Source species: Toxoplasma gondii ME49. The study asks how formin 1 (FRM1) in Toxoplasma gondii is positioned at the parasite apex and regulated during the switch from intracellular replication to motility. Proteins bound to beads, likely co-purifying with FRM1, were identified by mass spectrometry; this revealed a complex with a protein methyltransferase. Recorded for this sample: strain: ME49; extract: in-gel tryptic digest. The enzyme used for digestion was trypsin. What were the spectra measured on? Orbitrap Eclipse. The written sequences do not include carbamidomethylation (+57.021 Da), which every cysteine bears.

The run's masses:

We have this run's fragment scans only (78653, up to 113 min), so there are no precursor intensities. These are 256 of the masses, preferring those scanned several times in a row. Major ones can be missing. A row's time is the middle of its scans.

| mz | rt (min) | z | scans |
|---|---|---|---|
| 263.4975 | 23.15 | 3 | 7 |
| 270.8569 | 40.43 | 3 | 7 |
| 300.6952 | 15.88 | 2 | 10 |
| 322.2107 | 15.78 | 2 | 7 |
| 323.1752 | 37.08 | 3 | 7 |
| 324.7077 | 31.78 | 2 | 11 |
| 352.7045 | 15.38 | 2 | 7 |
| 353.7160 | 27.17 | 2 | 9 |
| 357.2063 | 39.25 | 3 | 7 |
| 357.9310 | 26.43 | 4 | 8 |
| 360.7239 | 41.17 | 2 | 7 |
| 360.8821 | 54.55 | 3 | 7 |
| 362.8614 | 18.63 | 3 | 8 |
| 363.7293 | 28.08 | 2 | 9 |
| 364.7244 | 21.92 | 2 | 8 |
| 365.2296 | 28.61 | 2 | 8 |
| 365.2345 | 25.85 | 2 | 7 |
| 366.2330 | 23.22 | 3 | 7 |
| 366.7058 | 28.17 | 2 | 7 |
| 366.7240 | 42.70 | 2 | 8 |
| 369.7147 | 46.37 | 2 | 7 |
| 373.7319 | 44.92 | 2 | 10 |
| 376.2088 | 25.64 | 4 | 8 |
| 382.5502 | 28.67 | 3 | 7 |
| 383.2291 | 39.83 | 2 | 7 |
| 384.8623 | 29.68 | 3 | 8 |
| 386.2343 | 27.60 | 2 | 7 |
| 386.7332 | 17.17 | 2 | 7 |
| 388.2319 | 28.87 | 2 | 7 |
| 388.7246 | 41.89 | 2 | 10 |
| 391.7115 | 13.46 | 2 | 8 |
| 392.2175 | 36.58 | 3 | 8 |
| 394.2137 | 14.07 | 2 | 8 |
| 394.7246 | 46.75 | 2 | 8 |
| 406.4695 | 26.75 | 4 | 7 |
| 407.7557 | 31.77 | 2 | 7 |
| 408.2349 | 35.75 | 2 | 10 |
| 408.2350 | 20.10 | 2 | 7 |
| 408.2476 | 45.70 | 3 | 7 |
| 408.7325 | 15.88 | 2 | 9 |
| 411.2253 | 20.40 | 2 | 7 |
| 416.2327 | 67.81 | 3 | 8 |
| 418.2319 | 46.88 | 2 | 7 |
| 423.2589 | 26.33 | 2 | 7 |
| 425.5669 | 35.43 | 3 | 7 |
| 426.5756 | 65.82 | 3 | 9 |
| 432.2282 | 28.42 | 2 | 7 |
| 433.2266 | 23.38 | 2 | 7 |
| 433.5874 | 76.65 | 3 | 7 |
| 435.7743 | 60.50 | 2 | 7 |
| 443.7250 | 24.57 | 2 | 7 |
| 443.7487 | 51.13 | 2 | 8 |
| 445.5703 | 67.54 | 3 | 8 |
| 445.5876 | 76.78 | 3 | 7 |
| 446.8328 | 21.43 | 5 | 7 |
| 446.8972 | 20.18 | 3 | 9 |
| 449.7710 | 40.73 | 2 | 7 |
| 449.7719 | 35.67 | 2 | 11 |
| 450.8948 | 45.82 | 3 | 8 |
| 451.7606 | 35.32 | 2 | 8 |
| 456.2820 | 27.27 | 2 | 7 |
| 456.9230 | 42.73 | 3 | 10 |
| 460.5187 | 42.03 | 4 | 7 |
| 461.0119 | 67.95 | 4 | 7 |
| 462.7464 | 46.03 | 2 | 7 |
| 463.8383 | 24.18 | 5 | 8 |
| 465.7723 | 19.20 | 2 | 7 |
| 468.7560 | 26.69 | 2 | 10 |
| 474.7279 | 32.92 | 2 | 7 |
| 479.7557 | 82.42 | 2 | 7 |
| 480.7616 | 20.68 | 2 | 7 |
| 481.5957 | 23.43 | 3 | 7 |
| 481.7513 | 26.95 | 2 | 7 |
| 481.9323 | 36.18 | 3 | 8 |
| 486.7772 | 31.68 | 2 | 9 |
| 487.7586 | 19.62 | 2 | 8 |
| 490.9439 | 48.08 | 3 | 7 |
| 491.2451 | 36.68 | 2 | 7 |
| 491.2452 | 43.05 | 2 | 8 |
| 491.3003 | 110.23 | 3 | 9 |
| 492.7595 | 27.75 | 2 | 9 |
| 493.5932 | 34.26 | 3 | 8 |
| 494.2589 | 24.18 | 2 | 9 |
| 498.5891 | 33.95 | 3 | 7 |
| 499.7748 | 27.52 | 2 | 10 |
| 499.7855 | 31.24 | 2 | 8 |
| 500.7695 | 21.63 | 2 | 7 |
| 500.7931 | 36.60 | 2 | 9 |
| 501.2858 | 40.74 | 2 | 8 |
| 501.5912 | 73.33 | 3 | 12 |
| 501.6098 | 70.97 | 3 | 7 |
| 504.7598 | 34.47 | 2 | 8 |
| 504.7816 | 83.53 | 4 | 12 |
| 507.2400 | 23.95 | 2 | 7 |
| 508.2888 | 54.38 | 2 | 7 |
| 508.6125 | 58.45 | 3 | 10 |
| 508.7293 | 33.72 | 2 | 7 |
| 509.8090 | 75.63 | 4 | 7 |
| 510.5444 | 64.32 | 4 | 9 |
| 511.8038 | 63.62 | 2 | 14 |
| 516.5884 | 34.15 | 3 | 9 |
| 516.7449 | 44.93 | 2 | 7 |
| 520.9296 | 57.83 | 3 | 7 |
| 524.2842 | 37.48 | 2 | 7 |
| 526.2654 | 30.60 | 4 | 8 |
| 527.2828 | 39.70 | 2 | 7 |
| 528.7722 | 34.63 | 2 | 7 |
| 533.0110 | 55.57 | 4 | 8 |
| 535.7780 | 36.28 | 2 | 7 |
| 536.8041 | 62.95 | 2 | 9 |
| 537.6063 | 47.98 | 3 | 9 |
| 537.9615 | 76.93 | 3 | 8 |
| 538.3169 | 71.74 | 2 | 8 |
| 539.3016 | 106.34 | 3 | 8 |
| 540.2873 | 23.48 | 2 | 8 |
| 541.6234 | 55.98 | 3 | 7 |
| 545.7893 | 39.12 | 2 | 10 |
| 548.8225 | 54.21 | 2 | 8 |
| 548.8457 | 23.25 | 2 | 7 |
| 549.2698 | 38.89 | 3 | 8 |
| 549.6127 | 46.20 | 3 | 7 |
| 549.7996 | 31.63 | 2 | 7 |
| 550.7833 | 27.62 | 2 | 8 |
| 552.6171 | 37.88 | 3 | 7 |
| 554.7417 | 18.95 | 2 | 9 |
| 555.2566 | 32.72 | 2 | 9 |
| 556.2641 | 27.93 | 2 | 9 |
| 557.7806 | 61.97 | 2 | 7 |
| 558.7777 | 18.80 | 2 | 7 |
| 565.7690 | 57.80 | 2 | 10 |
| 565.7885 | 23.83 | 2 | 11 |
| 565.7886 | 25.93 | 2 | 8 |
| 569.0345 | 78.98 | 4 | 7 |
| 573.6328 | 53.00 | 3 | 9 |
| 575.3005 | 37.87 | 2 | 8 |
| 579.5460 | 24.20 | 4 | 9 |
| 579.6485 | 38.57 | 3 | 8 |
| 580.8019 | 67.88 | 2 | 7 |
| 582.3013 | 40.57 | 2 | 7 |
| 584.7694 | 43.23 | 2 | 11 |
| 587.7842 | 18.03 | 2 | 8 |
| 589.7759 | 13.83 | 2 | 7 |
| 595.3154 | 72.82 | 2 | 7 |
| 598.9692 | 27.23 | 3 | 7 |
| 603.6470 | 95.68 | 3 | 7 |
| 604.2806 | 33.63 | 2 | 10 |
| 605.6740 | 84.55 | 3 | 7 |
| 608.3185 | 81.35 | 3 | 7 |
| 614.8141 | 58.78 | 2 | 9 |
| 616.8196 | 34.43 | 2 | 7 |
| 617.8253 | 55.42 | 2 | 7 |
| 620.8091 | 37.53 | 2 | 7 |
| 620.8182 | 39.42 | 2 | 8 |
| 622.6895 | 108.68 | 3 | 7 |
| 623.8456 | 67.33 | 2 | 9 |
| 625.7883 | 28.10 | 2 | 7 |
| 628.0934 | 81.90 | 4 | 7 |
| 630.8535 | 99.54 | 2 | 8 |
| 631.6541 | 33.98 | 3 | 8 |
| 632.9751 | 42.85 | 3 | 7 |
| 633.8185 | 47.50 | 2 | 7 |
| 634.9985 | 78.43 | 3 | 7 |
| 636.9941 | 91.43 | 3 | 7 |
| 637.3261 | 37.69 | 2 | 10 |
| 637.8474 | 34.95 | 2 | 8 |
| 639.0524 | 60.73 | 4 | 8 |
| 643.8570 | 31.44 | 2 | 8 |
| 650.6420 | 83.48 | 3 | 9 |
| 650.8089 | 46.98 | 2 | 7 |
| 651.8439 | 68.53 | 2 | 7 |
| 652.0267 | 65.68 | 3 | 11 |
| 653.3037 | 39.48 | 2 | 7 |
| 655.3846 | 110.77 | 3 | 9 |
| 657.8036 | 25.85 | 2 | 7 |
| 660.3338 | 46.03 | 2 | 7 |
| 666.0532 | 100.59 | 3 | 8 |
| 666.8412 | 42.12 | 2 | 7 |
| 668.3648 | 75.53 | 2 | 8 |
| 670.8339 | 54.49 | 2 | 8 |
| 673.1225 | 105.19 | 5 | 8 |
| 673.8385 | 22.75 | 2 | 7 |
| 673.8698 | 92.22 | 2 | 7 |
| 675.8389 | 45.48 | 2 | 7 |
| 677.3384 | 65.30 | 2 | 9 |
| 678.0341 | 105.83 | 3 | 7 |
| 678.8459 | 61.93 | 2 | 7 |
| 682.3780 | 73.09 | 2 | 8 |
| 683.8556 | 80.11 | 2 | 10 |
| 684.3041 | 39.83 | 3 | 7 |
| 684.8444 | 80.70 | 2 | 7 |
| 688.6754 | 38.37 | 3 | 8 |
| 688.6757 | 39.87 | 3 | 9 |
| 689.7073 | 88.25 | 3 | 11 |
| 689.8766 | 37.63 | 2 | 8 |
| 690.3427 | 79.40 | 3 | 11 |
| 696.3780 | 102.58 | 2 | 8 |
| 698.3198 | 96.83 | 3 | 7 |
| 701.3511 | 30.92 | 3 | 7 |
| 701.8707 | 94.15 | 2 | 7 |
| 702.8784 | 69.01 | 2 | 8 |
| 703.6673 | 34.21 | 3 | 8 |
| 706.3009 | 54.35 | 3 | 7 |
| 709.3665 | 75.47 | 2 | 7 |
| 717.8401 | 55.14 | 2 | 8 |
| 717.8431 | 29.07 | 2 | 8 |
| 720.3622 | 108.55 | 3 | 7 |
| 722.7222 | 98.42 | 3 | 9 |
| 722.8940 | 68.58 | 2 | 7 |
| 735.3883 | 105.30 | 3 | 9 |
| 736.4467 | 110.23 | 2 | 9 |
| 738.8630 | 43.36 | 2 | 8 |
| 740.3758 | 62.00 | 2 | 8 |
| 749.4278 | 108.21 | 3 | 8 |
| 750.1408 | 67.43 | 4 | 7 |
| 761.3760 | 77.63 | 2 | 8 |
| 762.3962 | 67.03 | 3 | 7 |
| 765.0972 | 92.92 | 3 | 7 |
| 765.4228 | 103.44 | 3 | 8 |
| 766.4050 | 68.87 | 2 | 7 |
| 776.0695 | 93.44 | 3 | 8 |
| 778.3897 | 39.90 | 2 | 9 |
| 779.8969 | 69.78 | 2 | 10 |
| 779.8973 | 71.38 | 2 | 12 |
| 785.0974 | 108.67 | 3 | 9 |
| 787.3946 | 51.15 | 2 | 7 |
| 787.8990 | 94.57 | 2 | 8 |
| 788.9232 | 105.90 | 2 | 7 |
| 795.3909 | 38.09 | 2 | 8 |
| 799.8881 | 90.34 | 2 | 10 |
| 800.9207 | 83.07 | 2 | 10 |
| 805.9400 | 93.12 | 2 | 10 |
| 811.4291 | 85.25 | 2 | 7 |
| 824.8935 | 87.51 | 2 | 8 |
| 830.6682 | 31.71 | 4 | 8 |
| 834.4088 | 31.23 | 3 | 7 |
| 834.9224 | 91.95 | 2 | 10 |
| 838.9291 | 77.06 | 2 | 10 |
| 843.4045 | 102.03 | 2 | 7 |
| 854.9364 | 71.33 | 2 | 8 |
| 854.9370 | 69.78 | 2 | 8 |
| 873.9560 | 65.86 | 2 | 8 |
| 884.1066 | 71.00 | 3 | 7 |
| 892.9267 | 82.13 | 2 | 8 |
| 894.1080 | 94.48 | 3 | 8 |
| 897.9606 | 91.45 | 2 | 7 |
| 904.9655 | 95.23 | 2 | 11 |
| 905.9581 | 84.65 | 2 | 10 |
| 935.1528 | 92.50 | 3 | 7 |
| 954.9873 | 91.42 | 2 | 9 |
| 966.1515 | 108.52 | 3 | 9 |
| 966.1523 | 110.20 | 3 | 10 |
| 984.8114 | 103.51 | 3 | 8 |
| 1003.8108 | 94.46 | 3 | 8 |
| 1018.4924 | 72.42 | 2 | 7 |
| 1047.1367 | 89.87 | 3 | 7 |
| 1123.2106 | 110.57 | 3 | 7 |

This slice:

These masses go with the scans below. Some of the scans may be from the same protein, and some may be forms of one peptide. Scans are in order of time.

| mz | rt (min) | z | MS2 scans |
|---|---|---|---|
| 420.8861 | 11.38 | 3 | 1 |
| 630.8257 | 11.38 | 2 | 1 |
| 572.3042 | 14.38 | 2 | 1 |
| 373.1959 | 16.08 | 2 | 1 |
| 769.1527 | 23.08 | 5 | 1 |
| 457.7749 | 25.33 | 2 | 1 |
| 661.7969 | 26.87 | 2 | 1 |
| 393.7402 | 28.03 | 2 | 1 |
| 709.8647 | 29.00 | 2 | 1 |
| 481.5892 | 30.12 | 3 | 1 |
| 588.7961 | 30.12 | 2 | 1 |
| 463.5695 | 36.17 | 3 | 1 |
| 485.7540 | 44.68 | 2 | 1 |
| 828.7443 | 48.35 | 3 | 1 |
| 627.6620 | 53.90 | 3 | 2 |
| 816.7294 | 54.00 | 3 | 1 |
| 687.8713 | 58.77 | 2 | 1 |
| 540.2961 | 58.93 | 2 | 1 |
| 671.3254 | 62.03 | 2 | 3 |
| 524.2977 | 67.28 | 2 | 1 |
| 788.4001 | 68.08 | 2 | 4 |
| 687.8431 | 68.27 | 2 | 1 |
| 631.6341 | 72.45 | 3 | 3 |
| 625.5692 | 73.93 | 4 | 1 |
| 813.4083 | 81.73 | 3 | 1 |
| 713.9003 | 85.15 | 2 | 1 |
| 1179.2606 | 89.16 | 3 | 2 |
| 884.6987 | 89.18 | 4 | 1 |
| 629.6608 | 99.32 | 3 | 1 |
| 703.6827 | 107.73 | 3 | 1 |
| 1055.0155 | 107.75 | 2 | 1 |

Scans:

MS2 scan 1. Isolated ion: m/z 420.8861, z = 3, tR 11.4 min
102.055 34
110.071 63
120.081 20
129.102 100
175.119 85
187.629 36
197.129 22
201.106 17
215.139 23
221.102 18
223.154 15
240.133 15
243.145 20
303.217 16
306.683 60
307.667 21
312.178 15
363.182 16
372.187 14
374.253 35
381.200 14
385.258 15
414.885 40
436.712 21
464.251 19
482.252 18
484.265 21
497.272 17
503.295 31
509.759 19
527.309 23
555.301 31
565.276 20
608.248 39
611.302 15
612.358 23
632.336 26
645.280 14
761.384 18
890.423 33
Suggested sequence: ELKEEEEAKR
Conf.: very strong, 99%
Source protein: XPA binding protein 2 family protein (TGME49_305240, A0A125YX83)
Fragment assignments: {"y1": 175.119, "y2": 303.217, "y3": 374.253, "y3²⁺": 187.629, "y4": 503.295, "y5": 632.336, "y6": 761.384, "y6²⁺": 381.200, "y7": 890.423, "y8²⁺": 509.759, "y4-H2O²⁺": 243.145, "y5-H2O²⁺": 307.667, "y6-H2O²⁺": 372.187, "y7-H2O²⁺": 436.712, "b5-H2O": 611.302, "a1": 102.055, "a2": 215.139, "prec-H2O³⁺": 414.885}

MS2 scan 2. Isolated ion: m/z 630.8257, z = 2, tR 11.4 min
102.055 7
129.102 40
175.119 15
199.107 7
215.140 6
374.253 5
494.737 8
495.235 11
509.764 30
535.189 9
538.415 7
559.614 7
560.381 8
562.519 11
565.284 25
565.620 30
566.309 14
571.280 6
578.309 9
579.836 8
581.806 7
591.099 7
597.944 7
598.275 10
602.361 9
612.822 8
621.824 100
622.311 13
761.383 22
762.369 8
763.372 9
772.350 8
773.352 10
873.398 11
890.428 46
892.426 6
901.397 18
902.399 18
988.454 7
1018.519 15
Same neutral mass as scan 1, in a different charge state and at about the same time. Shared peaks include scan 1's y1, y3, y6, y7 and y8²⁺.
Suggested sequence: ELKEEEEAKR
Conf.: very strong, 99%
Source protein: XPA binding protein 2 family protein (TGME49_305240, A0A125YX83)
Fragment assignments: {"y1": 175.119, "y3": 374.253, "y6": 761.383, "y7": 890.428, "y8": 1018.519, "y8²⁺": 509.764, "y9²⁺": 566.309, "y7-NH3": 873.398, "a1": 102.055, "a2": 215.140, "prec-H2O²⁺": 621.824, "prec-NH3²⁺": 622.311}

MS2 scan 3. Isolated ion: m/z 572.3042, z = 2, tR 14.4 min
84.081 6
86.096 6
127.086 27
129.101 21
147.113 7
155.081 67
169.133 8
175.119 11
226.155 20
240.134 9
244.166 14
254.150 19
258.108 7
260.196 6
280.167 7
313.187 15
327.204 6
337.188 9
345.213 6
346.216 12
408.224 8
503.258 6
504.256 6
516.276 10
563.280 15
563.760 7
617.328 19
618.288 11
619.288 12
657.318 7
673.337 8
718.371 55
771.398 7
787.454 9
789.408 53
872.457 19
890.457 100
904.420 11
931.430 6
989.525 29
Suggested sequence: GPVTATTGTNPK
Conf.: very strong, 98%
Source protein: AP2 domain transcription factor AP2XII-4 (AP2XII4, A0A125YU40)
Fragment assignments: {"y1": 147.113, "y2": 244.166, "y5": 516.276, "y6": 617.328, "y7": 718.371, "y8": 789.408, "y9": 890.457, "y10": 989.525, "b2": 155.081, "b3": 254.150, "y1-H2O": 129.101, "y8-H2O": 771.398, "b4-H2O": 337.188, "b5-H2O": 408.224, "a2": 127.086, "a3": 226.155, "imm. K-NH3": 84.081}

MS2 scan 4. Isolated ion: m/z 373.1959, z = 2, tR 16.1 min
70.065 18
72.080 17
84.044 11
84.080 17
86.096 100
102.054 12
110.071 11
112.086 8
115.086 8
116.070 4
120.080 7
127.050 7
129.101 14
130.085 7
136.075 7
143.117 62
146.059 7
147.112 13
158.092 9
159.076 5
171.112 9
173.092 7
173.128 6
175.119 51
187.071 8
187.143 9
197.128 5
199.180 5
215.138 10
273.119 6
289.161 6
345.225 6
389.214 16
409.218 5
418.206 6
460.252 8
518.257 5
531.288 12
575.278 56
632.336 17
Suggested sequence: GLGEVDR
Conf.: weak, 60%
Source protein: XPA binding protein 2 family protein (TGME49_305240, A0A125YX83), if the peptide is right
Fragment assignments: {"y1": 175.119, "y3": 389.214, "y4": 518.257, "y5": 575.278, "b2": 171.112, "y1-NH3": 158.092, "y2-NH3": 273.119, "a2": 143.117, "internal GE-CO": 159.076, "internal GE": 187.071, "imm. V": 72.080, "imm. E-H2O": 84.044, "imm. L/I": 86.096, "imm. E": 102.054, "imm. R-NH3": 112.086}

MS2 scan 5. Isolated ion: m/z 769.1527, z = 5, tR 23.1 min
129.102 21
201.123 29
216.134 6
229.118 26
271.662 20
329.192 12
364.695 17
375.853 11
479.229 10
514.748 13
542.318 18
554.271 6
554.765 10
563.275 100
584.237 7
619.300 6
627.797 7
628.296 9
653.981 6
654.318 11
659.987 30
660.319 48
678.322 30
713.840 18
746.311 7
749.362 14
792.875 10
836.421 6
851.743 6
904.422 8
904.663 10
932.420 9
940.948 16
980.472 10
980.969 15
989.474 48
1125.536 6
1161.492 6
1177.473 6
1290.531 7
Suggested sequence: VESSEAKEDGEENSASSKPPGAASAATEPAGGDADGRPGR
Conf.: strong, 90%
Source protein: AP2 domain transcription factor AP2XII-4 (AP2XII4, A0A125YU40)
Fragment assignments: {"y3": 329.192, "y5": 542.318, "y5²⁺": 271.662, "y7²⁺": 364.695, "y10²⁺": 479.229, "y11²⁺": 514.748, "y12": 1125.536, "y12²⁺": 563.275, "y12³⁺": 375.853, "y13²⁺": 627.797, "y14²⁺": 678.322, "y15²⁺": 713.840, "y16²⁺": 749.362, "y17²⁺": 792.875, "y21²⁺": 940.948, "y22²⁺": 989.474, "y22³⁺": 659.987, "b2": 229.118, "b11": 1161.492, "b12": 1290.531, "b14²⁺": 746.311, "y12-H2O²⁺": 554.271, "y12-NH3²⁺": 554.765, "y22-H2O²⁺": 980.472, "y22-NH3²⁺": 980.969, "a2": 201.123, "internal SK": 216.134, "y13²⁺ 13C": 628.296, "y22³⁺ 13C": 660.319}

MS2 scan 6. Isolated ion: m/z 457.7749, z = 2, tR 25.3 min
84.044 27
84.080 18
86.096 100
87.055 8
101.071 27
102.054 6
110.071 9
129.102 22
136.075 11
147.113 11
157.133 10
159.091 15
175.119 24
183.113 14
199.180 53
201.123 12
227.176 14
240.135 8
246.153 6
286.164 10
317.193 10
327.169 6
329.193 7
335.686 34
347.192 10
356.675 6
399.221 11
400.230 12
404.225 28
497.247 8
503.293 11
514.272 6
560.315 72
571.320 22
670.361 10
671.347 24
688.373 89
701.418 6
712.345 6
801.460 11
Suggested sequence: LLQGVSAAR
Conf.: very strong, 99%
Source protein: AP2 domain transcription factor AP2XII-4 (AP2XII4, A0A125YU40)
Fragment assignments: {"y1": 175.119, "y2": 246.153, "y3": 317.193, "y4": 404.225, "y5": 503.293, "y6": 560.315, "y7": 688.373, "y8": 801.460, "b2": 227.176, "y7-H2O": 670.361, "y7-NH3": 671.347, "y7-H2O²⁺": 335.686, "a2": 199.180, "imm. Q-NH3": 84.044, "imm. L/I": 86.096, "imm. Q": 101.071}

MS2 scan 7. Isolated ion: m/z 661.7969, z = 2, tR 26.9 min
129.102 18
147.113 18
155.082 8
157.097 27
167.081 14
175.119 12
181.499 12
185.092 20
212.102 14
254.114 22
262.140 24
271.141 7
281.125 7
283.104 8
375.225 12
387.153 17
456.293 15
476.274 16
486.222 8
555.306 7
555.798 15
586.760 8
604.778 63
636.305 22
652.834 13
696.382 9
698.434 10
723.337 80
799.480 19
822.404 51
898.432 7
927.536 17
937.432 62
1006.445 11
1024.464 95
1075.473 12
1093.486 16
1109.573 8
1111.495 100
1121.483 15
Suggested sequence: GGPSSDVSCTLDK
Conf.: very strong, 99%
Source protein: AP2 domain transcription factor AP2XII-4 (AP2XII4, A0A125YU40)
Fragment assignments: {"y1": 147.113, "y2": 262.140, "y3": 375.225, "y4": 476.274, "y5": 636.305, "y6": 723.337, "y7": 822.404, "y8": 937.432, "y9": 1024.464, "y10": 1111.495, "y11²⁺": 604.778, "b3": 212.102, "y1-H2O": 129.102, "y9-H2O": 1006.445, "y10-H2O": 1093.486, "b4-H2O": 281.125, "internal GP": 155.082, "internal PS-CO": 157.097, "internal PS-H2O": 167.081, "internal PS": 185.092, "internal PSSD": 387.153, "internal PSSDV": 486.222}

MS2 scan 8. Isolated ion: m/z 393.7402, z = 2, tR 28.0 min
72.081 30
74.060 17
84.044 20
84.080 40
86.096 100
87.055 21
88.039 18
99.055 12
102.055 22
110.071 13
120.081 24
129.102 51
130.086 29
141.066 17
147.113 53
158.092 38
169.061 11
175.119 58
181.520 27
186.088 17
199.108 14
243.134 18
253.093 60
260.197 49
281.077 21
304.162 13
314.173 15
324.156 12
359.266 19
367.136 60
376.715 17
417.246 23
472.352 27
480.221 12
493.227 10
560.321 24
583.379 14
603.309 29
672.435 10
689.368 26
Suggested sequence: NAELVLK
Conf.: very strong, 99%
Source protein: AP2 domain transcription factor AP2XII-4 (AP2XII4, A0A125YU40)
Fragment assignments: {"y1": 147.113, "y2": 260.197, "y3": 359.266, "y4": 472.352, "y6": 672.435, "b2": 186.088, "y1-H2O": 129.102, "y1-NH3": 130.086, "y5-H2O": 583.379, "b2-NH3": 169.061, "a1": 87.055, "a2": 158.092, "internal AEL": 314.173, "imm. V": 72.081, "imm. E-H2O": 84.044, "imm. K-NH3": 84.080, "imm. L/I": 86.096, "imm. E": 102.055}

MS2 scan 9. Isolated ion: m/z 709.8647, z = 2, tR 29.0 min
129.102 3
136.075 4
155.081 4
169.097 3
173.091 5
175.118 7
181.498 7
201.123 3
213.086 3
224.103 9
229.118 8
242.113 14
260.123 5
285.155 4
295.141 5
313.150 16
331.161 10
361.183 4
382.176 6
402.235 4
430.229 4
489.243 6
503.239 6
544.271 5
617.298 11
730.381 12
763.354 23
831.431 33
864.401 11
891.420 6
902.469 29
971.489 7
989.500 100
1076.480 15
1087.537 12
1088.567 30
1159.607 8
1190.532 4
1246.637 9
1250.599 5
Suggested sequence: ATSAVSATLQQGER
Conf.: very strong, 99%
Source protein: AP2 domain transcription factor AP2XII-4 (AP2XII4, A0A125YU40)
Fragment assignments: {"y1": 175.118, "y3": 361.183, "y4": 489.243, "y5": 617.298, "y6": 730.381, "y7": 831.431, "y8": 902.469, "y9": 989.500, "y10": 1088.567, "y11": 1159.607, "y12": 1246.637, "b2": 173.091, "b3": 260.123, "b4": 331.161, "b5": 430.229, "y9-H2O": 971.489, "b2-H2O": 155.081, "b3-H2O": 242.113, "b4-H2O": 313.150, "a5": 402.235}

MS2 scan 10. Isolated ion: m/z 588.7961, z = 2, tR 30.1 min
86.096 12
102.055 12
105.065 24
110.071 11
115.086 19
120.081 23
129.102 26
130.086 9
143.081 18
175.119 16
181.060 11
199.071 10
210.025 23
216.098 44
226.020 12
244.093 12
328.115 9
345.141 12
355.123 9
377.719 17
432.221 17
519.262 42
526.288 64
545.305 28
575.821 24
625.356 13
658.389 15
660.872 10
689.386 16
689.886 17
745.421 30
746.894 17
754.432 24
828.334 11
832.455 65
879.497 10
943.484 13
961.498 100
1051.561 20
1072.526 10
Suggested sequence: SQESSLLAGER
Conf.: very strong, 99%
Source protein: AP2 domain transcription factor AP2XII-4 (AP2XII4, A0A125YU40)
Fragment assignments: {"y1": 175.119, "y4": 432.221, "y5": 545.305, "y6": 658.389, "y7": 745.421, "y8": 832.455, "y9": 961.498, "b2": 216.098, "b3": 345.141, "y9-H2O": 943.484, "y10-NH3": 1072.526, "b2-NH3": 199.071, "b3-NH3": 328.115, "imm. L/I": 86.096, "imm. E": 102.055}

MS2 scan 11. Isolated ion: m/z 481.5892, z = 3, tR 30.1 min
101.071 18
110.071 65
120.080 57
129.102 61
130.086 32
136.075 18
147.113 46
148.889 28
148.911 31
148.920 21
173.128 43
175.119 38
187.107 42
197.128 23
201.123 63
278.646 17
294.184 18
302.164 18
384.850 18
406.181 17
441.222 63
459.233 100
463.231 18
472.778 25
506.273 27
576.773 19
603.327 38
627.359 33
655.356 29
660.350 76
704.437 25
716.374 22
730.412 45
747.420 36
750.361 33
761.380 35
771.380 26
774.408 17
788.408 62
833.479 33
Suggested sequence: RGSASPVQGPFSPR
Conf.: very strong, 99%
Source protein: AP2 domain transcription factor AP2XII-4 (AP2XII4, A0A125YU40)
Fragment assignments: {"y1": 175.119, "y4": 506.273, "y5": 603.327, "y5²⁺": 302.164, "y6": 660.350, "y7": 788.408, "b5": 459.233, "b6²⁺": 278.646, "b7": 655.356, "y7-NH3": 771.380, "b5-H2O": 441.222, "a7": 627.359, "imm. Q": 101.071, "imm. F": 120.080}

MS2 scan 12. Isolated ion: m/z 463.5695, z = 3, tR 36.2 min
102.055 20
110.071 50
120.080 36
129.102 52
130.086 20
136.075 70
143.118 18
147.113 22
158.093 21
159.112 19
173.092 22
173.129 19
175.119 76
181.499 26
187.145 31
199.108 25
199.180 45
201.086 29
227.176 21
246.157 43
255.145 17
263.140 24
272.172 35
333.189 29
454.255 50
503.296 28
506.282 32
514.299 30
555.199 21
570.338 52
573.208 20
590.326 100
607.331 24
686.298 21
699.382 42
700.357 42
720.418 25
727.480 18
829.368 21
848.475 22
Suggested sequence: CTSHSLISGLSAR
Conf.: very strong, 99%
Source protein: AP2 domain transcription factor AP2XII-4 (AP2XII4, A0A125YU40)
Fragment assignments: {"y1": 175.119, "y2": 246.157, "y3": 333.189, "y5": 503.296, "y6": 590.326, "b5": 573.208, "b6": 686.298, "y1-NH3": 158.093, "b5-H2O": 555.199, "imm. H": 110.071}

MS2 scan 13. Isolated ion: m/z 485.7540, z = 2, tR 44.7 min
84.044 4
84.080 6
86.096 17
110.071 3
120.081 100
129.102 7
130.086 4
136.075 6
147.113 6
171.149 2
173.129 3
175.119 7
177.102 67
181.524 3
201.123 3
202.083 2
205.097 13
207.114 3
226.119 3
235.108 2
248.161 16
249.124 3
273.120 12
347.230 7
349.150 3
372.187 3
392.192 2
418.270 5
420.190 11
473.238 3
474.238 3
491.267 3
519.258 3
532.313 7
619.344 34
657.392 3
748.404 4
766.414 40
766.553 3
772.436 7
Suggested sequence: GFFSNAVTK
Conf.: very strong, 99%
Source protein: AP2 domain transcription factor AP2XII-4 (AP2XII4, A0A125YU40)
Fragment assignments: {"y1": 147.113, "y2": 248.161, "y3": 347.230, "y4": 418.270, "y5": 532.313, "y6": 619.344, "y7": 766.414, "b2": 205.097, "y1-H2O": 129.102, "y1-NH3": 130.086, "y4-NH3²⁺": 201.123, "y7-H2O": 748.404, "a2": 177.102, "internal SN": 202.083, "internal FS-CO": 207.114, "internal FS": 235.108, "internal SNA": 273.120, "internal FSN": 349.150, "internal SNAV": 372.187, "internal FSNA": 420.190, "imm. K-NH3": 84.080, "imm. F": 120.081}

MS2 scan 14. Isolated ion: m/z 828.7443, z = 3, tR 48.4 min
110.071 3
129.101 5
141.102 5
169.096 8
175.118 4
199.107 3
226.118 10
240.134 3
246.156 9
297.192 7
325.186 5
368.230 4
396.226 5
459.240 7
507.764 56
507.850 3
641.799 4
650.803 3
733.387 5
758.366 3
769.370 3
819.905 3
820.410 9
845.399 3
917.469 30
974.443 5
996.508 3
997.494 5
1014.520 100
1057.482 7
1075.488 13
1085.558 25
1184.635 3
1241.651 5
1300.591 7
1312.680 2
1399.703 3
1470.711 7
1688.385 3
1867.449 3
Suggested sequence: LSEKGDQSETPAGVAPPSSSALEAR
Conf.: very strong, 99%
Source protein: AP2 domain transcription factor AP2XII-4 (AP2XII4, A0A125YU40)
Fragment assignments: {"y1": 175.118, "y2": 246.156, "y7": 733.387, "y8": 820.410, "y9": 917.469, "y9²⁺": 459.240, "y10": 1014.520, "y10²⁺": 507.764, "y11": 1085.558, "y12": 1184.635, "y13": 1241.651, "y14": 1312.680, "b7": 758.366, "b8": 845.399, "b9": 974.443, "b10": 1075.488, "b13": 1300.591, "b13²⁺": 650.803, "b15": 1470.711, "y10-H2O": 996.508, "y10-NH3": 997.494, "b10-H2O": 1057.482, "b13-H2O²⁺": 641.799, "internal PA-CO": 141.102, "internal PA": 169.096, "internal TP": 199.107, "internal PAG": 226.118, "internal PAGV": 325.186, "internal PAGVA": 396.226}

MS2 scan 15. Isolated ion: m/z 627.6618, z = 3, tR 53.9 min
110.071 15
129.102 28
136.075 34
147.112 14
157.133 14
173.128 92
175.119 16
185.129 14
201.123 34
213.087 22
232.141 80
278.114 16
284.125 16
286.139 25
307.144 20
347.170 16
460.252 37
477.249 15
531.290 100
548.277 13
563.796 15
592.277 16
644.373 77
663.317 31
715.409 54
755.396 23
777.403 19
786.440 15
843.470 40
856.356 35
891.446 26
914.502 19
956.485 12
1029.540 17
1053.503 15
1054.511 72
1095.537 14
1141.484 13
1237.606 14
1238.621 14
Suggested sequence: VKEETPAPDAGAALALDGR
Conf.: very strong, 99%
Source protein: AP2 domain transcription factor AP2XII-4 (AP2XII4, A0A125YU40)
Fragment assignments: {"y1": 175.119, "y2": 232.141, "y3": 347.170, "y4": 460.252, "y5": 531.290, "y6": 644.373, "y7": 715.409, "y8": 786.440, "y9": 843.470, "y10": 914.502, "y11": 1029.540, "y12²⁺": 563.796, "y18²⁺": 891.446, "b7": 755.396, "b11": 1095.537, "b11²⁺": 548.277, "b13": 1237.606, "internal AL-CO": 157.133, "internal AL": 185.129, "internal PD": 213.087, "internal APD": 284.125, "internal LDG": 286.139}

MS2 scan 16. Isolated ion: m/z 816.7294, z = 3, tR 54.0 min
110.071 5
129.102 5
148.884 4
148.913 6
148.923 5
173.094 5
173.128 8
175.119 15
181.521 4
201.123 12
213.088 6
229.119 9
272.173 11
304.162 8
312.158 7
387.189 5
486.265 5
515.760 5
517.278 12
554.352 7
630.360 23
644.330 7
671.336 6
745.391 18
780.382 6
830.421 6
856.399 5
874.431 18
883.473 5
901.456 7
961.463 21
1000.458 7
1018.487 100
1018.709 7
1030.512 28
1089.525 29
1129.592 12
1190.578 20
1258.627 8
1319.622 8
Suggested sequence: LSGEVDKTAEVETAGSEDINVER
Conf.: very strong, 99%
Source protein: AP2 domain transcription factor AP2XII-4 (AP2XII4, A0A125YU40)
Fragment assignments: {"y1": 175.119, "y2": 304.162, "y4": 517.278, "y5": 630.360, "y6": 745.391, "y7": 874.431, "y8": 961.463, "y9": 1018.487, "y10": 1089.525, "y11": 1190.578, "y12": 1319.622, "b2": 201.123, "b4": 387.189, "b5": 486.265, "b8": 830.421, "b9": 901.456, "b10": 1030.512, "b10²⁺": 515.760, "b11": 1129.592, "b12": 1258.627, "b9-H2O": 883.473, "b13-H2O²⁺": 671.336, "a2": 173.128, "internal TA": 173.094, "internal EV": 229.119}

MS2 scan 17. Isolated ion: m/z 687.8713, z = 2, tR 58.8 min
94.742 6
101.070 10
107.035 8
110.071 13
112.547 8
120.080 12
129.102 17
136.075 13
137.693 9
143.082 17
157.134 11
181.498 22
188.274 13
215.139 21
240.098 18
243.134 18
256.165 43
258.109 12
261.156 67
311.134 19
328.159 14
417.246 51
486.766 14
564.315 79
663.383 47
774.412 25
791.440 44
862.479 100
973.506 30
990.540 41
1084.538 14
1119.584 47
Suggested sequence: AALEQAQVFGVGGK
Conf.: very strong, 99%
Source protein: AP2 domain transcription factor AP2XII-4 (AP2XII4, A0A125YU40)
Fragment assignments: {"y3": 261.156, "y5": 417.246, "y6": 564.315, "y7": 663.383, "y8": 791.440, "y9": 862.479, "y10": 990.540, "y11": 1119.584, "b2": 143.082, "b3": 256.165, "y1-H2O": 129.102, "y8-NH3": 774.412, "y10-NH3": 973.506, "internal LE-CO": 215.139, "internal EQ-H2O": 240.098, "internal LE": 243.134, "internal EQ": 258.109, "internal QAQ": 328.159, "imm. Q": 101.070, "imm. F": 120.080}

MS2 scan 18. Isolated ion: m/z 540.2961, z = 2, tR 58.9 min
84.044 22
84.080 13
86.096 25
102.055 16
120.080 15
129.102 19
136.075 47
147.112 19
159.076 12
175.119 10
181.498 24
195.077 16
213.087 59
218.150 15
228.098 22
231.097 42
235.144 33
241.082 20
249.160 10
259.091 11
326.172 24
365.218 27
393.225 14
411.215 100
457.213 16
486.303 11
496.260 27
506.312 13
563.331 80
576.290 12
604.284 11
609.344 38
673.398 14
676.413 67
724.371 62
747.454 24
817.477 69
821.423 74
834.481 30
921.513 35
Suggested sequence: ASSSALGLAFR
Conf.: very strong, 99%
Source protein: AP2 domain transcription factor AP2XII-4 (AP2XII4, A0A125YU40)
Fragment assignments: {"y1": 175.119, "y3": 393.225, "y4": 506.312, "y5": 563.331, "y6": 676.413, "y7": 747.454, "y8": 834.481, "y9": 921.513, "b2": 159.076, "y10-NH3²⁺": 496.260, "b3-H2O": 228.098, "imm. L/I": 86.096, "imm. F": 120.080}
Likely also present: EEPDLMFAK/2 at m/z 540.26, with y1 147.112, y2 218.150, b2 259.091, y3 365.218, y5 609.344, y6 724.371, y7 821.423

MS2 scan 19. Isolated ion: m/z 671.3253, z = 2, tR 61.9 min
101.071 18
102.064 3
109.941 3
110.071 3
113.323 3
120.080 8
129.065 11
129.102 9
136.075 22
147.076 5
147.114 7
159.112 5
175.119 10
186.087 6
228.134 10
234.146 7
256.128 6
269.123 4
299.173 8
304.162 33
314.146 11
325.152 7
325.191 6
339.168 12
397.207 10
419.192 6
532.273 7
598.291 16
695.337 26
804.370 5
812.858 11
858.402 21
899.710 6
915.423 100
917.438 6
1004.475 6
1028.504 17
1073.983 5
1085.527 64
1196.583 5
Suggested sequence: GAQGLGYYLDER
Conf.: very strong, 99%
Source protein: XPA binding protein 2 family protein (TGME49_305240, A0A125YX83)
Fragment assignments: {"y1": 175.119, "y2": 304.162, "y3": 419.192, "y4": 532.273, "y5": 695.337, "y6": 858.402, "y7": 915.423, "y8": 1028.504, "y9": 1085.527, "b2": 129.065, "b4": 314.146, "y10-H2O²⁺": 598.291, "a2": 101.071, "internal QG": 186.087, "internal GLG": 228.134, "internal QGL": 299.173, "imm. Y": 136.075}

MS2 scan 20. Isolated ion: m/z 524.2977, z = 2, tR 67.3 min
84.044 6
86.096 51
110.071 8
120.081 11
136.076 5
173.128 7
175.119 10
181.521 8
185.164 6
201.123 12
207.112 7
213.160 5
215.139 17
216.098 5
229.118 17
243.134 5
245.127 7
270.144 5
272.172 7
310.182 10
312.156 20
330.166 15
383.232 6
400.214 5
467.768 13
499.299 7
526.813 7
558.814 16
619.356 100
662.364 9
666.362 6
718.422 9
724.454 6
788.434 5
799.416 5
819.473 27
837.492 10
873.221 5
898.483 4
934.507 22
Suggested sequence: IDTVPFISR
Conf.: very strong, 99%
Source protein: AP2 domain transcription factor AP2XII-4 (AP2XII4, A0A125YU40)
Fragment assignments: {"y1": 175.119, "y5": 619.356, "y5²⁺": 310.182, "y6": 718.422, "y7": 819.473, "y8": 934.507, "b2": 229.118, "b3": 330.166, "y2-NH3": 245.127, "b3-H2O": 312.156, "a2": 201.123, "imm. L/I": 86.096, "imm. F": 120.081}

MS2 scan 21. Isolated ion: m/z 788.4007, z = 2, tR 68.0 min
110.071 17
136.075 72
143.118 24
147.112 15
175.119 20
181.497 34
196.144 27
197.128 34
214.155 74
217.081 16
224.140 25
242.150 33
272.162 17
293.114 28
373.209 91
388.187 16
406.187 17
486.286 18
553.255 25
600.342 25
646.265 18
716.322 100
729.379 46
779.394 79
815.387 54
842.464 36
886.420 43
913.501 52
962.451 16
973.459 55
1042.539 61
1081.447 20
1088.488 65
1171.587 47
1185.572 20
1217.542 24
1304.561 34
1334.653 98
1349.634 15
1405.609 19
Suggested sequence: QIYEEAIENLPEK
Conf.: very strong, 99%
Source protein: XPA binding protein 2 family protein (TGME49_305240, A0A125YX83)
Fragment assignments: {"y1": 147.112, "y3": 373.209, "y4": 486.286, "y5": 600.342, "y6": 729.379, "y7": 842.464, "y8": 913.501, "y9": 1042.539, "y10": 1171.587, "y11": 1334.653, "b2": 242.150, "b2-H2O": 224.140, "b3-NH3": 388.187, "b5-NH3": 646.265, "b6-H2O": 716.322, "b10-H2O": 1185.572, "a2": 214.155, "prec-H2O²⁺": 779.394, "internal YE": 293.114, "imm. Y": 136.075}

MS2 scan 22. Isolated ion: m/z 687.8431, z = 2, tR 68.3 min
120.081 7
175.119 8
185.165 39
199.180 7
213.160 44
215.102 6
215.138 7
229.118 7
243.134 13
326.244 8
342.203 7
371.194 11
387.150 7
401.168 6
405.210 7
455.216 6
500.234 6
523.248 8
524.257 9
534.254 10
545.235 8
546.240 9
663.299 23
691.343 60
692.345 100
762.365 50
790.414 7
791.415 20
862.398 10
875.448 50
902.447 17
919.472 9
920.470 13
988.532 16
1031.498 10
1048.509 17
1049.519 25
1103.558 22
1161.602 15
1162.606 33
Suggested sequence: GDVDLLVEETER
Conf.: very strong, 99%
Source protein: AP2 domain transcription factor AP2XII-4 (AP2XII4, A0A125YU40)
Fragment assignments: {"y1": 175.119, "y3": 405.210, "y4": 534.254, "y5": 663.299, "y6": 762.365, "y7": 875.448, "y8": 988.532, "y9": 1103.558, "b4": 387.150, "b5": 500.234, "internal DLL": 342.203}
Likely also present: VLLEQVPAGGFDK/2 at m/z 686.88, with b2 213.160, b3 326.244, y5 523.248, y7 691.343, y8 790.414

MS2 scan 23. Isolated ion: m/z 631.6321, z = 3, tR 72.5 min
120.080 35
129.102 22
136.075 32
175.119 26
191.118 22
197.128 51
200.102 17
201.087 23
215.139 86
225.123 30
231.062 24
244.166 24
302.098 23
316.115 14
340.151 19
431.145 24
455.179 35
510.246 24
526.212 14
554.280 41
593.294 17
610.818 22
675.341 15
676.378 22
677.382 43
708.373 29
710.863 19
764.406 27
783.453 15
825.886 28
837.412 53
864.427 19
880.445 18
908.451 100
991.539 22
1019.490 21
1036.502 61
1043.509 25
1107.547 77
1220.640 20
Suggested sequence: ELDDAEIAQAEEEFKR
Conf.: very strong, 99%
Source protein: XPA binding protein 2 family protein (TGME49_305240, A0A125YX83)
Fragment assignments: {"y1": 175.119, "y5": 708.373, "y6": 837.412, "y7": 908.451, "y8": 1036.502, "y9": 1107.547, "y9²⁺": 554.280, "y10": 1220.640, "y10²⁺": 610.818, "y11²⁺": 675.341, "y12²⁺": 710.863, "y14²⁺": 825.886, "y8-NH3": 1019.490, "y8-NH3²⁺": 510.246, "b2-H2O": 225.123, "b3-H2O": 340.151, "b4-H2O": 455.179, "b5-H2O": 526.212, "a2": 215.139, "internal AQ": 200.102, "internal AE": 201.087, "internal DD": 231.062, "internal DDA": 302.098, "internal DAE": 316.115, "internal DDAE": 431.145, "imm. F": 120.080}

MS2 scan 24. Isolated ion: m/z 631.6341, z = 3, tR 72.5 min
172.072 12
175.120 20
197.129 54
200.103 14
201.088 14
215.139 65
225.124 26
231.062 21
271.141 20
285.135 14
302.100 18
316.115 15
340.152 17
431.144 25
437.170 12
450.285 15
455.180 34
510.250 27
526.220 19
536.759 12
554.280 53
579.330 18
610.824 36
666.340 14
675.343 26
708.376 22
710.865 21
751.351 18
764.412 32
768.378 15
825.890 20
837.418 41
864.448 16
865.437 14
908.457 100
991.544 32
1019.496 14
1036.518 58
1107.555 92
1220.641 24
Same precursor as scan 23 and at about the same time. Shared peaks include scan 23's y8, y9, y9²⁺, y10, y10²⁺, y11²⁺, y12²⁺ and y14²⁺.
Suggested sequence: ELDDAEIAQAEEEFKR
Conf.: very strong, 99%
Source protein: XPA binding protein 2 family protein (TGME49_305240, A0A125YX83)
Fragment assignments: {"y1": 175.120, "y3": 450.285, "y4": 579.330, "y5": 708.376, "y6": 837.418, "y7": 908.457, "y8": 1036.518, "y9": 1107.555, "y9²⁺": 554.280, "y10": 1220.641, "y10²⁺": 610.824, "y11²⁺": 675.343, "y12²⁺": 710.865, "y13²⁺": 768.378, "y14²⁺": 825.890, "y8-NH3": 1019.496, "y8-NH3²⁺": 510.250, "y11-H2O²⁺": 666.340, "b2-H2O": 225.124, "b3-H2O": 340.152, "b4-H2O": 455.180, "b5-H2O": 526.220, "a2": 215.139, "internal AQ": 200.103, "internal AE": 201.088, "internal DD": 231.062, "internal AQA": 271.141, "internal DDA": 302.100, "internal DAE": 316.115, "internal DDAE": 431.144}

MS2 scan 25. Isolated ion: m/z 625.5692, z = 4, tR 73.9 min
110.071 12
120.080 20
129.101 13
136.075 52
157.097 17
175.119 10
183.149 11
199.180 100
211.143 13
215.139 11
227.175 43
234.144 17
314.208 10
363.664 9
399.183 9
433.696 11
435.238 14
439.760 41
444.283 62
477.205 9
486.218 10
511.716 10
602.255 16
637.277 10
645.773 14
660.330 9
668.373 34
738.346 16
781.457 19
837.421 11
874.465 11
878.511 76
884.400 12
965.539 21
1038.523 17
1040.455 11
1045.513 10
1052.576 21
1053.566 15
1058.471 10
Suggested sequence: LLSPTDAGHFASSYSSPLSHPLSK
Conf.: strong, 90%
Source protein: AP2 domain transcription factor AP2XII-4 (AP2XII4, A0A125YU40)
Fragment assignments: {"y2": 234.144, "y4": 444.283, "y6": 668.373, "y7": 781.457, "y8": 878.511, "y8²⁺": 439.760, "y9": 965.539, "y10": 1052.576, "b2": 227.175, "b3": 314.208, "y1-H2O": 129.101, "a2": 199.180, "internal PL-CO": 183.149, "internal PL": 211.143, "internal PLSH": 435.238, "imm. H": 110.071, "imm. F": 120.080, "imm. Y": 136.075}

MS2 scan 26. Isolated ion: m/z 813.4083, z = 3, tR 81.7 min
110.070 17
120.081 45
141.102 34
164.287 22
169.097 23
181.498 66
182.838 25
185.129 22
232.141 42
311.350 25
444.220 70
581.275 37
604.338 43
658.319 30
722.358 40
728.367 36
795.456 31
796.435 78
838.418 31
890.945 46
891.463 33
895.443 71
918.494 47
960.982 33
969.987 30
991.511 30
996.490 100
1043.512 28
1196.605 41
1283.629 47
Suggested sequence: APSPFGTPEALSSSLTGSGLHPDGR
Conf.: strong, 90%
Source protein: AP2 domain transcription factor AP2XII-4 (AP2XII4, A0A125YU40)
Fragment assignments: {"y2": 232.141, "y4": 444.220, "y5": 581.275, "y8": 838.418, "y9": 895.443, "y10": 996.490, "y12": 1196.605, "y13": 1283.629, "y18²⁺": 890.945, "y20²⁺": 969.987, "y21²⁺": 1043.512, "y22³⁺": 728.367, "b2": 169.097, "b7": 658.319, "y20-H2O²⁺": 960.982, "a2": 141.102, "internal AL": 185.129, "imm. H": 110.070, "imm. F": 120.081}

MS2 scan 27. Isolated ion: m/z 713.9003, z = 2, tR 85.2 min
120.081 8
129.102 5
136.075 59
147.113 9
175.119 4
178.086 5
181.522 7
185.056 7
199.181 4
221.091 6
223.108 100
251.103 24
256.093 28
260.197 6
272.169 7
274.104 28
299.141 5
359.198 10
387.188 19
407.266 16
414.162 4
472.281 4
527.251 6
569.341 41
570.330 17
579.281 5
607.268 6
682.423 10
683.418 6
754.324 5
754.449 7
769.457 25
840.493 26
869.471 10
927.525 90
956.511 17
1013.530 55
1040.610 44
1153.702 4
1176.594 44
Suggested sequence: DSALLSASLPLSPR
Conf.: very strong, 99%
Source protein: AP2 domain transcription factor AP2XII-4 (AP2XII4, A0A125YU40)
Fragment assignments: {"y1": 175.119, "y2": 272.169, "y5": 569.341, "y6": 682.423, "y7": 769.457, "y8": 840.493, "y9": 927.525, "y10": 1040.610, "y11": 1153.702, "b3": 274.104, "b4": 387.188, "b2-H2O": 185.056, "b3-H2O": 256.093}
Likely also present: SYYGSDALYFLK/2 at m/z 713.85, with y1 147.113, b2 251.103, y2 260.197, y3 407.266, y4 570.330, y5 683.418, y6 754.449, y7 869.471, y8 956.511, y9 1013.530, y10 1176.594

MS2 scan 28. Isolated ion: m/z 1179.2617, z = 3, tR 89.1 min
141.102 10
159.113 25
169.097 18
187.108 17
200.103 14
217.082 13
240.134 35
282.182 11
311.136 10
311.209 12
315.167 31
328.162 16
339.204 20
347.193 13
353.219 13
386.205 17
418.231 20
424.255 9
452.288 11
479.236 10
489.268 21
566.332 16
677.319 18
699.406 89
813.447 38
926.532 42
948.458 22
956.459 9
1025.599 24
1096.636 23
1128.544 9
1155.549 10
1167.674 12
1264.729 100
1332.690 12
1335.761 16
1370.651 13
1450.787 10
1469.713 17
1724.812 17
Suggested sequence: SVQAQYSQVHQNVSELADTDAPAAVLNPLAAAEK
Conf.: very strong, 99%
Source protein: XPA binding protein 2 family protein (TGME49_305240, A0A125YX83)
Fragment assignments: {"y3": 347.193, "y4": 418.231, "y5": 489.268, "y7": 699.406, "y8": 813.447, "y9": 926.532, "y10": 1025.599, "y11": 1096.636, "y12": 1167.674, "y13": 1264.729, "y14": 1335.761, "y15": 1450.787, "b2": 187.108, "b3": 315.167, "b4": 386.205, "b6": 677.319, "b10": 1128.544, "b12": 1370.651, "b13": 1469.713, "b2-H2O": 169.097, "a2": 159.113, "internal QA": 200.103, "internal SE": 217.082, "internal APA": 240.134, "internal PLA": 282.182, "internal QAQ": 328.162, "internal PAAV": 339.204, "internal PLAA": 353.219, "internal VLNP": 424.255, "internal PAAVL": 452.288, "internal VHQN": 479.236, "internal PAAVLN": 566.332}

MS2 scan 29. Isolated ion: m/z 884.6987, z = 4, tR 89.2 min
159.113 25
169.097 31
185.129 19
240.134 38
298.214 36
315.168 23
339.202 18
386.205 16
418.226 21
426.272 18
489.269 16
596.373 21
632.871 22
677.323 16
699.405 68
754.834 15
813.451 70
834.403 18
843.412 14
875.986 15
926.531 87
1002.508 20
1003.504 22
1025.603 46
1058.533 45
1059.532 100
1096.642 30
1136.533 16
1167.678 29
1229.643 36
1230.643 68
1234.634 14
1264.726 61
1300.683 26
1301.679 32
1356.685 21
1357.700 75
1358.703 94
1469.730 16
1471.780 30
The same neutral mass as scan 28, at another charge and at about the same time. Shared peaks include scan 28's y5, y7, y8, y9, y10, y11, y12 and y13.
Suggested sequence: SVQAQYSQVHQNVSELADTDAPAAVLNPLAAAEK
Conf.: strong, 90%
Source protein: XPA binding protein 2 family protein (TGME49_305240, A0A125YX83)
Fragment assignments: {"y5": 489.269, "y7": 699.405, "y8": 813.451, "y9": 926.531, "y10": 1025.603, "y11": 1096.642, "y12": 1167.678, "y13": 1264.726, "y13²⁺": 632.871, "b3": 315.168, "b4": 386.205, "b6": 677.323, "b13": 1469.730, "b21²⁺": 1136.533, "b2-H2O": 169.097, "b15-H2O²⁺": 834.403, "a2": 159.113, "internal LA": 185.129, "internal APA": 240.134, "internal PAAV": 339.202}

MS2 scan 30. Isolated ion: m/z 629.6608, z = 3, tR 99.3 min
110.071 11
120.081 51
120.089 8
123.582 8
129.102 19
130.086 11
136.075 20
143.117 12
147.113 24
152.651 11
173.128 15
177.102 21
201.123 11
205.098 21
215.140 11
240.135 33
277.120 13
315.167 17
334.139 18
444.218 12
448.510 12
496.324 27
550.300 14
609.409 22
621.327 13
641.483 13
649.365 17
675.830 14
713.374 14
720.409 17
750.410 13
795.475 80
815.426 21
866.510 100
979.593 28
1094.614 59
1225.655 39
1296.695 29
Suggested sequence: GSLGFEAMDLAGELHLVK
Conf.: very strong, 99%
Source protein: AP2 domain transcription factor AP2XII-4 (AP2XII4, A0A125YU40)
Fragment assignments: {"y1": 147.113, "y4": 496.324, "y5": 609.409, "y7": 795.475, "y8": 866.510, "y9": 979.593, "y10": 1094.614, "y11": 1225.655, "y12": 1296.695, "y13²⁺": 713.374, "y15²⁺": 815.426, "b4": 315.167, "y1-H2O": 129.102, "y1-NH3": 130.086, "b3-H2O": 240.135, "b5-H2O": 444.218, "internal SL-CO": 173.128, "internal GF-CO": 177.102, "internal SL": 201.123, "internal GF": 205.098, "internal FE": 277.120, "internal GFE": 334.139, "imm. H": 110.071, "imm. F": 120.081}

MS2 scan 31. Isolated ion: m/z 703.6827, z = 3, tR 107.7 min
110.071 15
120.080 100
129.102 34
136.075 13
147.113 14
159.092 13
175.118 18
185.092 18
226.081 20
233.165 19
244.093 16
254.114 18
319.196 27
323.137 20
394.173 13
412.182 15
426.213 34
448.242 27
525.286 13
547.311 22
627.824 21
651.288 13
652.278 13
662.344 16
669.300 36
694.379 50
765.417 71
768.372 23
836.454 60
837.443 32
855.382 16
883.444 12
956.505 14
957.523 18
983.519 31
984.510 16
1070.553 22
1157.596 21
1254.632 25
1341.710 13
Suggested sequence: ENPAWAVSPSSFAAFVETAK
Conf.: very strong, 99%
Source protein: AP2 domain transcription factor AP2XII-4 (AP2XII4, A0A125YU40)
Fragment assignments: {"y1": 147.113, "y3": 319.196, "y4": 448.242, "y5": 547.311, "y6": 694.379, "y7": 765.417, "y8": 836.454, "y9": 983.519, "y10": 1070.553, "y11": 1157.596, "y12": 1254.632, "y12²⁺": 627.824, "b2": 244.093, "b4": 412.182, "b6": 669.300, "b7": 768.372, "y1-H2O": 129.102, "b2-H2O": 226.081, "b3-H2O": 323.137, "b4-H2O": 394.173, "b6-H2O": 651.288, "b6-NH3": 652.278, "internal SP": 185.092, "internal PAWA": 426.213, "internal PAWAV": 525.286, "imm. F": 120.080, "imm. W": 159.092}

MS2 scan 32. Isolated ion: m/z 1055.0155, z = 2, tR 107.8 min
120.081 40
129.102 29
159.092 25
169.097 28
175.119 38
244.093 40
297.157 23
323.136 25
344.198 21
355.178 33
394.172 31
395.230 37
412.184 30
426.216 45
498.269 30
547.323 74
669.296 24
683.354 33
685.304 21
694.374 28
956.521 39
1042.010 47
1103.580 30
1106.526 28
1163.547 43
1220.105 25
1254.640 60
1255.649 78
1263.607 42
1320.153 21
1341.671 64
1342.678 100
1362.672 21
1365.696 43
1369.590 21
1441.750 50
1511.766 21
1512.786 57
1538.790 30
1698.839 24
The same neutral mass as scan 31, in a different charge state and at about the same time. The peaks in common include scan 31's b2, b4, b6, y6 and y12.
Suggested sequence: ENPAWAVSPSSFAAFVETAK
Conf.: strong, 90%
Source protein: AP2 domain transcription factor AP2XII-4 (AP2XII4, A0A125YU40)
Fragment assignments: {"y6": 694.374, "y12": 1254.640, "y13": 1341.671, "y15": 1511.766, "b2": 244.093, "b4": 412.184, "b6": 669.296, "y1-H2O": 129.102, "b3-H2O": 323.136, "b4-H2O": 394.172, "internal PAW": 355.178, "internal PAWA": 426.216, "imm. F": 120.081, "imm. W": 159.092, "y12 13C": 1255.649, "y13 13C": 1342.678}

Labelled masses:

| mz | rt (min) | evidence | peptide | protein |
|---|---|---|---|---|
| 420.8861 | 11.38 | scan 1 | ELKEEEEAKR | XPA binding protein 2 family protein (A0A125YX83) |
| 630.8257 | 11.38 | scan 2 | ELKEEEEAKR | XPA binding protein 2 family protein (A0A125YX83) |
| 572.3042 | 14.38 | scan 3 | GPVTATTGTNPK | AP2XII4 |
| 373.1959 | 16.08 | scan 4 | GLGEVDR (uncertain) | XPA binding protein 2 family protein (A0A125YX83), if the peptide is right |
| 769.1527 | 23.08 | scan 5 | VESSEAKEDGEENSASSKPPGAASAATEPAGGDADGRPGR | AP2XII4 |
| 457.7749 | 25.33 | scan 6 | LLQGVSAAR | AP2XII4 |
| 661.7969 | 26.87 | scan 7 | GGPSSDVSCTLDK | AP2XII4 |
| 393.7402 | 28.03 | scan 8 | NAELVLK | AP2XII4 |
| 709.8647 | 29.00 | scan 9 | ATSAVSATLQQGER | AP2XII4 |
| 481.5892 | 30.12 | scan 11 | RGSASPVQGPFSPR | AP2XII4 |
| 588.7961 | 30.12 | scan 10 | SQESSLLAGER | AP2XII4 |
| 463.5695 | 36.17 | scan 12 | CTSHSLISGLSAR | AP2XII4 |
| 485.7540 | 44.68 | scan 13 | GFFSNAVTK | AP2XII4 |
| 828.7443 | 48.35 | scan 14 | LSEKGDQSETPAGVAPPSSSALEAR | AP2XII4 |
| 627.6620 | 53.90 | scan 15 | VKEETPAPDAGAALALDGR | AP2XII4 |
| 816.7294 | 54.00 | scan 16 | LSGEVDKTAEVETAGSEDINVER | AP2XII4 |
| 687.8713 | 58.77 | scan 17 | AALEQAQVFGVGGK | AP2XII4 |
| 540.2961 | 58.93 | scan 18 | ASSSALGLAFR | AP2XII4 |
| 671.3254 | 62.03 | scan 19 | GAQGLGYYLDER | XPA binding protein 2 family protein (A0A125YX83) |
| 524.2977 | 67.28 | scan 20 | IDTVPFISR | AP2XII4 |
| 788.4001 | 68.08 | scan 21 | QIYEEAIENLPEK | XPA binding protein 2 family protein (A0A125YX83) |
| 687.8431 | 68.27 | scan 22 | GDVDLLVEETER | AP2XII4 |
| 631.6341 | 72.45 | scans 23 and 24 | ELDDAEIAQAEEEFKR | XPA binding protein 2 family protein (A0A125YX83) |
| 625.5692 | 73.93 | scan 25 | LLSPTDAGHFASSYSSPLSHPLSK | AP2XII4 |
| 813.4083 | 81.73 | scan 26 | APSPFGTPEALSSSLTGSGLHPDGR | AP2XII4 |
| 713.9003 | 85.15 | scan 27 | DSALLSASLPLSPR | AP2XII4 |
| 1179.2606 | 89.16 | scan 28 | SVQAQYSQVHQNVSELADTDAPAAVLNPLAAAEK | XPA binding protein 2 family protein (A0A125YX83) |
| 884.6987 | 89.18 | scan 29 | SVQAQYSQVHQNVSELADTDAPAAVLNPLAAAEK | XPA binding protein 2 family protein (A0A125YX83) |
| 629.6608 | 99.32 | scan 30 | GSLGFEAMDLAGELHLVK | AP2XII4 |
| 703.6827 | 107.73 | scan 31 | ENPAWAVSPSSFAAFVETAK | AP2XII4 |
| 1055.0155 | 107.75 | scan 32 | ENPAWAVSPSSFAAFVETAK | AP2XII4 |

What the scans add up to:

- Scans 1, 2, 19, 21, 23, 24, 28 and 29: 5 peptides of XPA binding protein 2 family protein (TGME49_305240, A0A125YX83). These scans cover residues 694-706, 773-816, 836-851 and 890-901 of its 966 residues. Scan 4 may belong here too.
- Scans 3, 5, 6, 7, 8, 9, 10, 11, 12, 13, 14, 15, 16, 17, 18, 20, 22, 25, 26, 27, 30, 31 and 32: 22 peptides of AP2 domain transcription factor AP2XII-4 (AP2XII4, A0A125YU40). These scans cover residues 222-246, 282-304, 515-526, 578-617, 646-658, 672-691, 733-745, 872-890, 901-925, 1079-1089, 1426-1432, 1703-1727, 1731-1744, 1829-1837, 2046-2054, 2200-2222, 2376-2389, 2420-2431, 2515-2532 and 2758-2781 of its 3837 residues.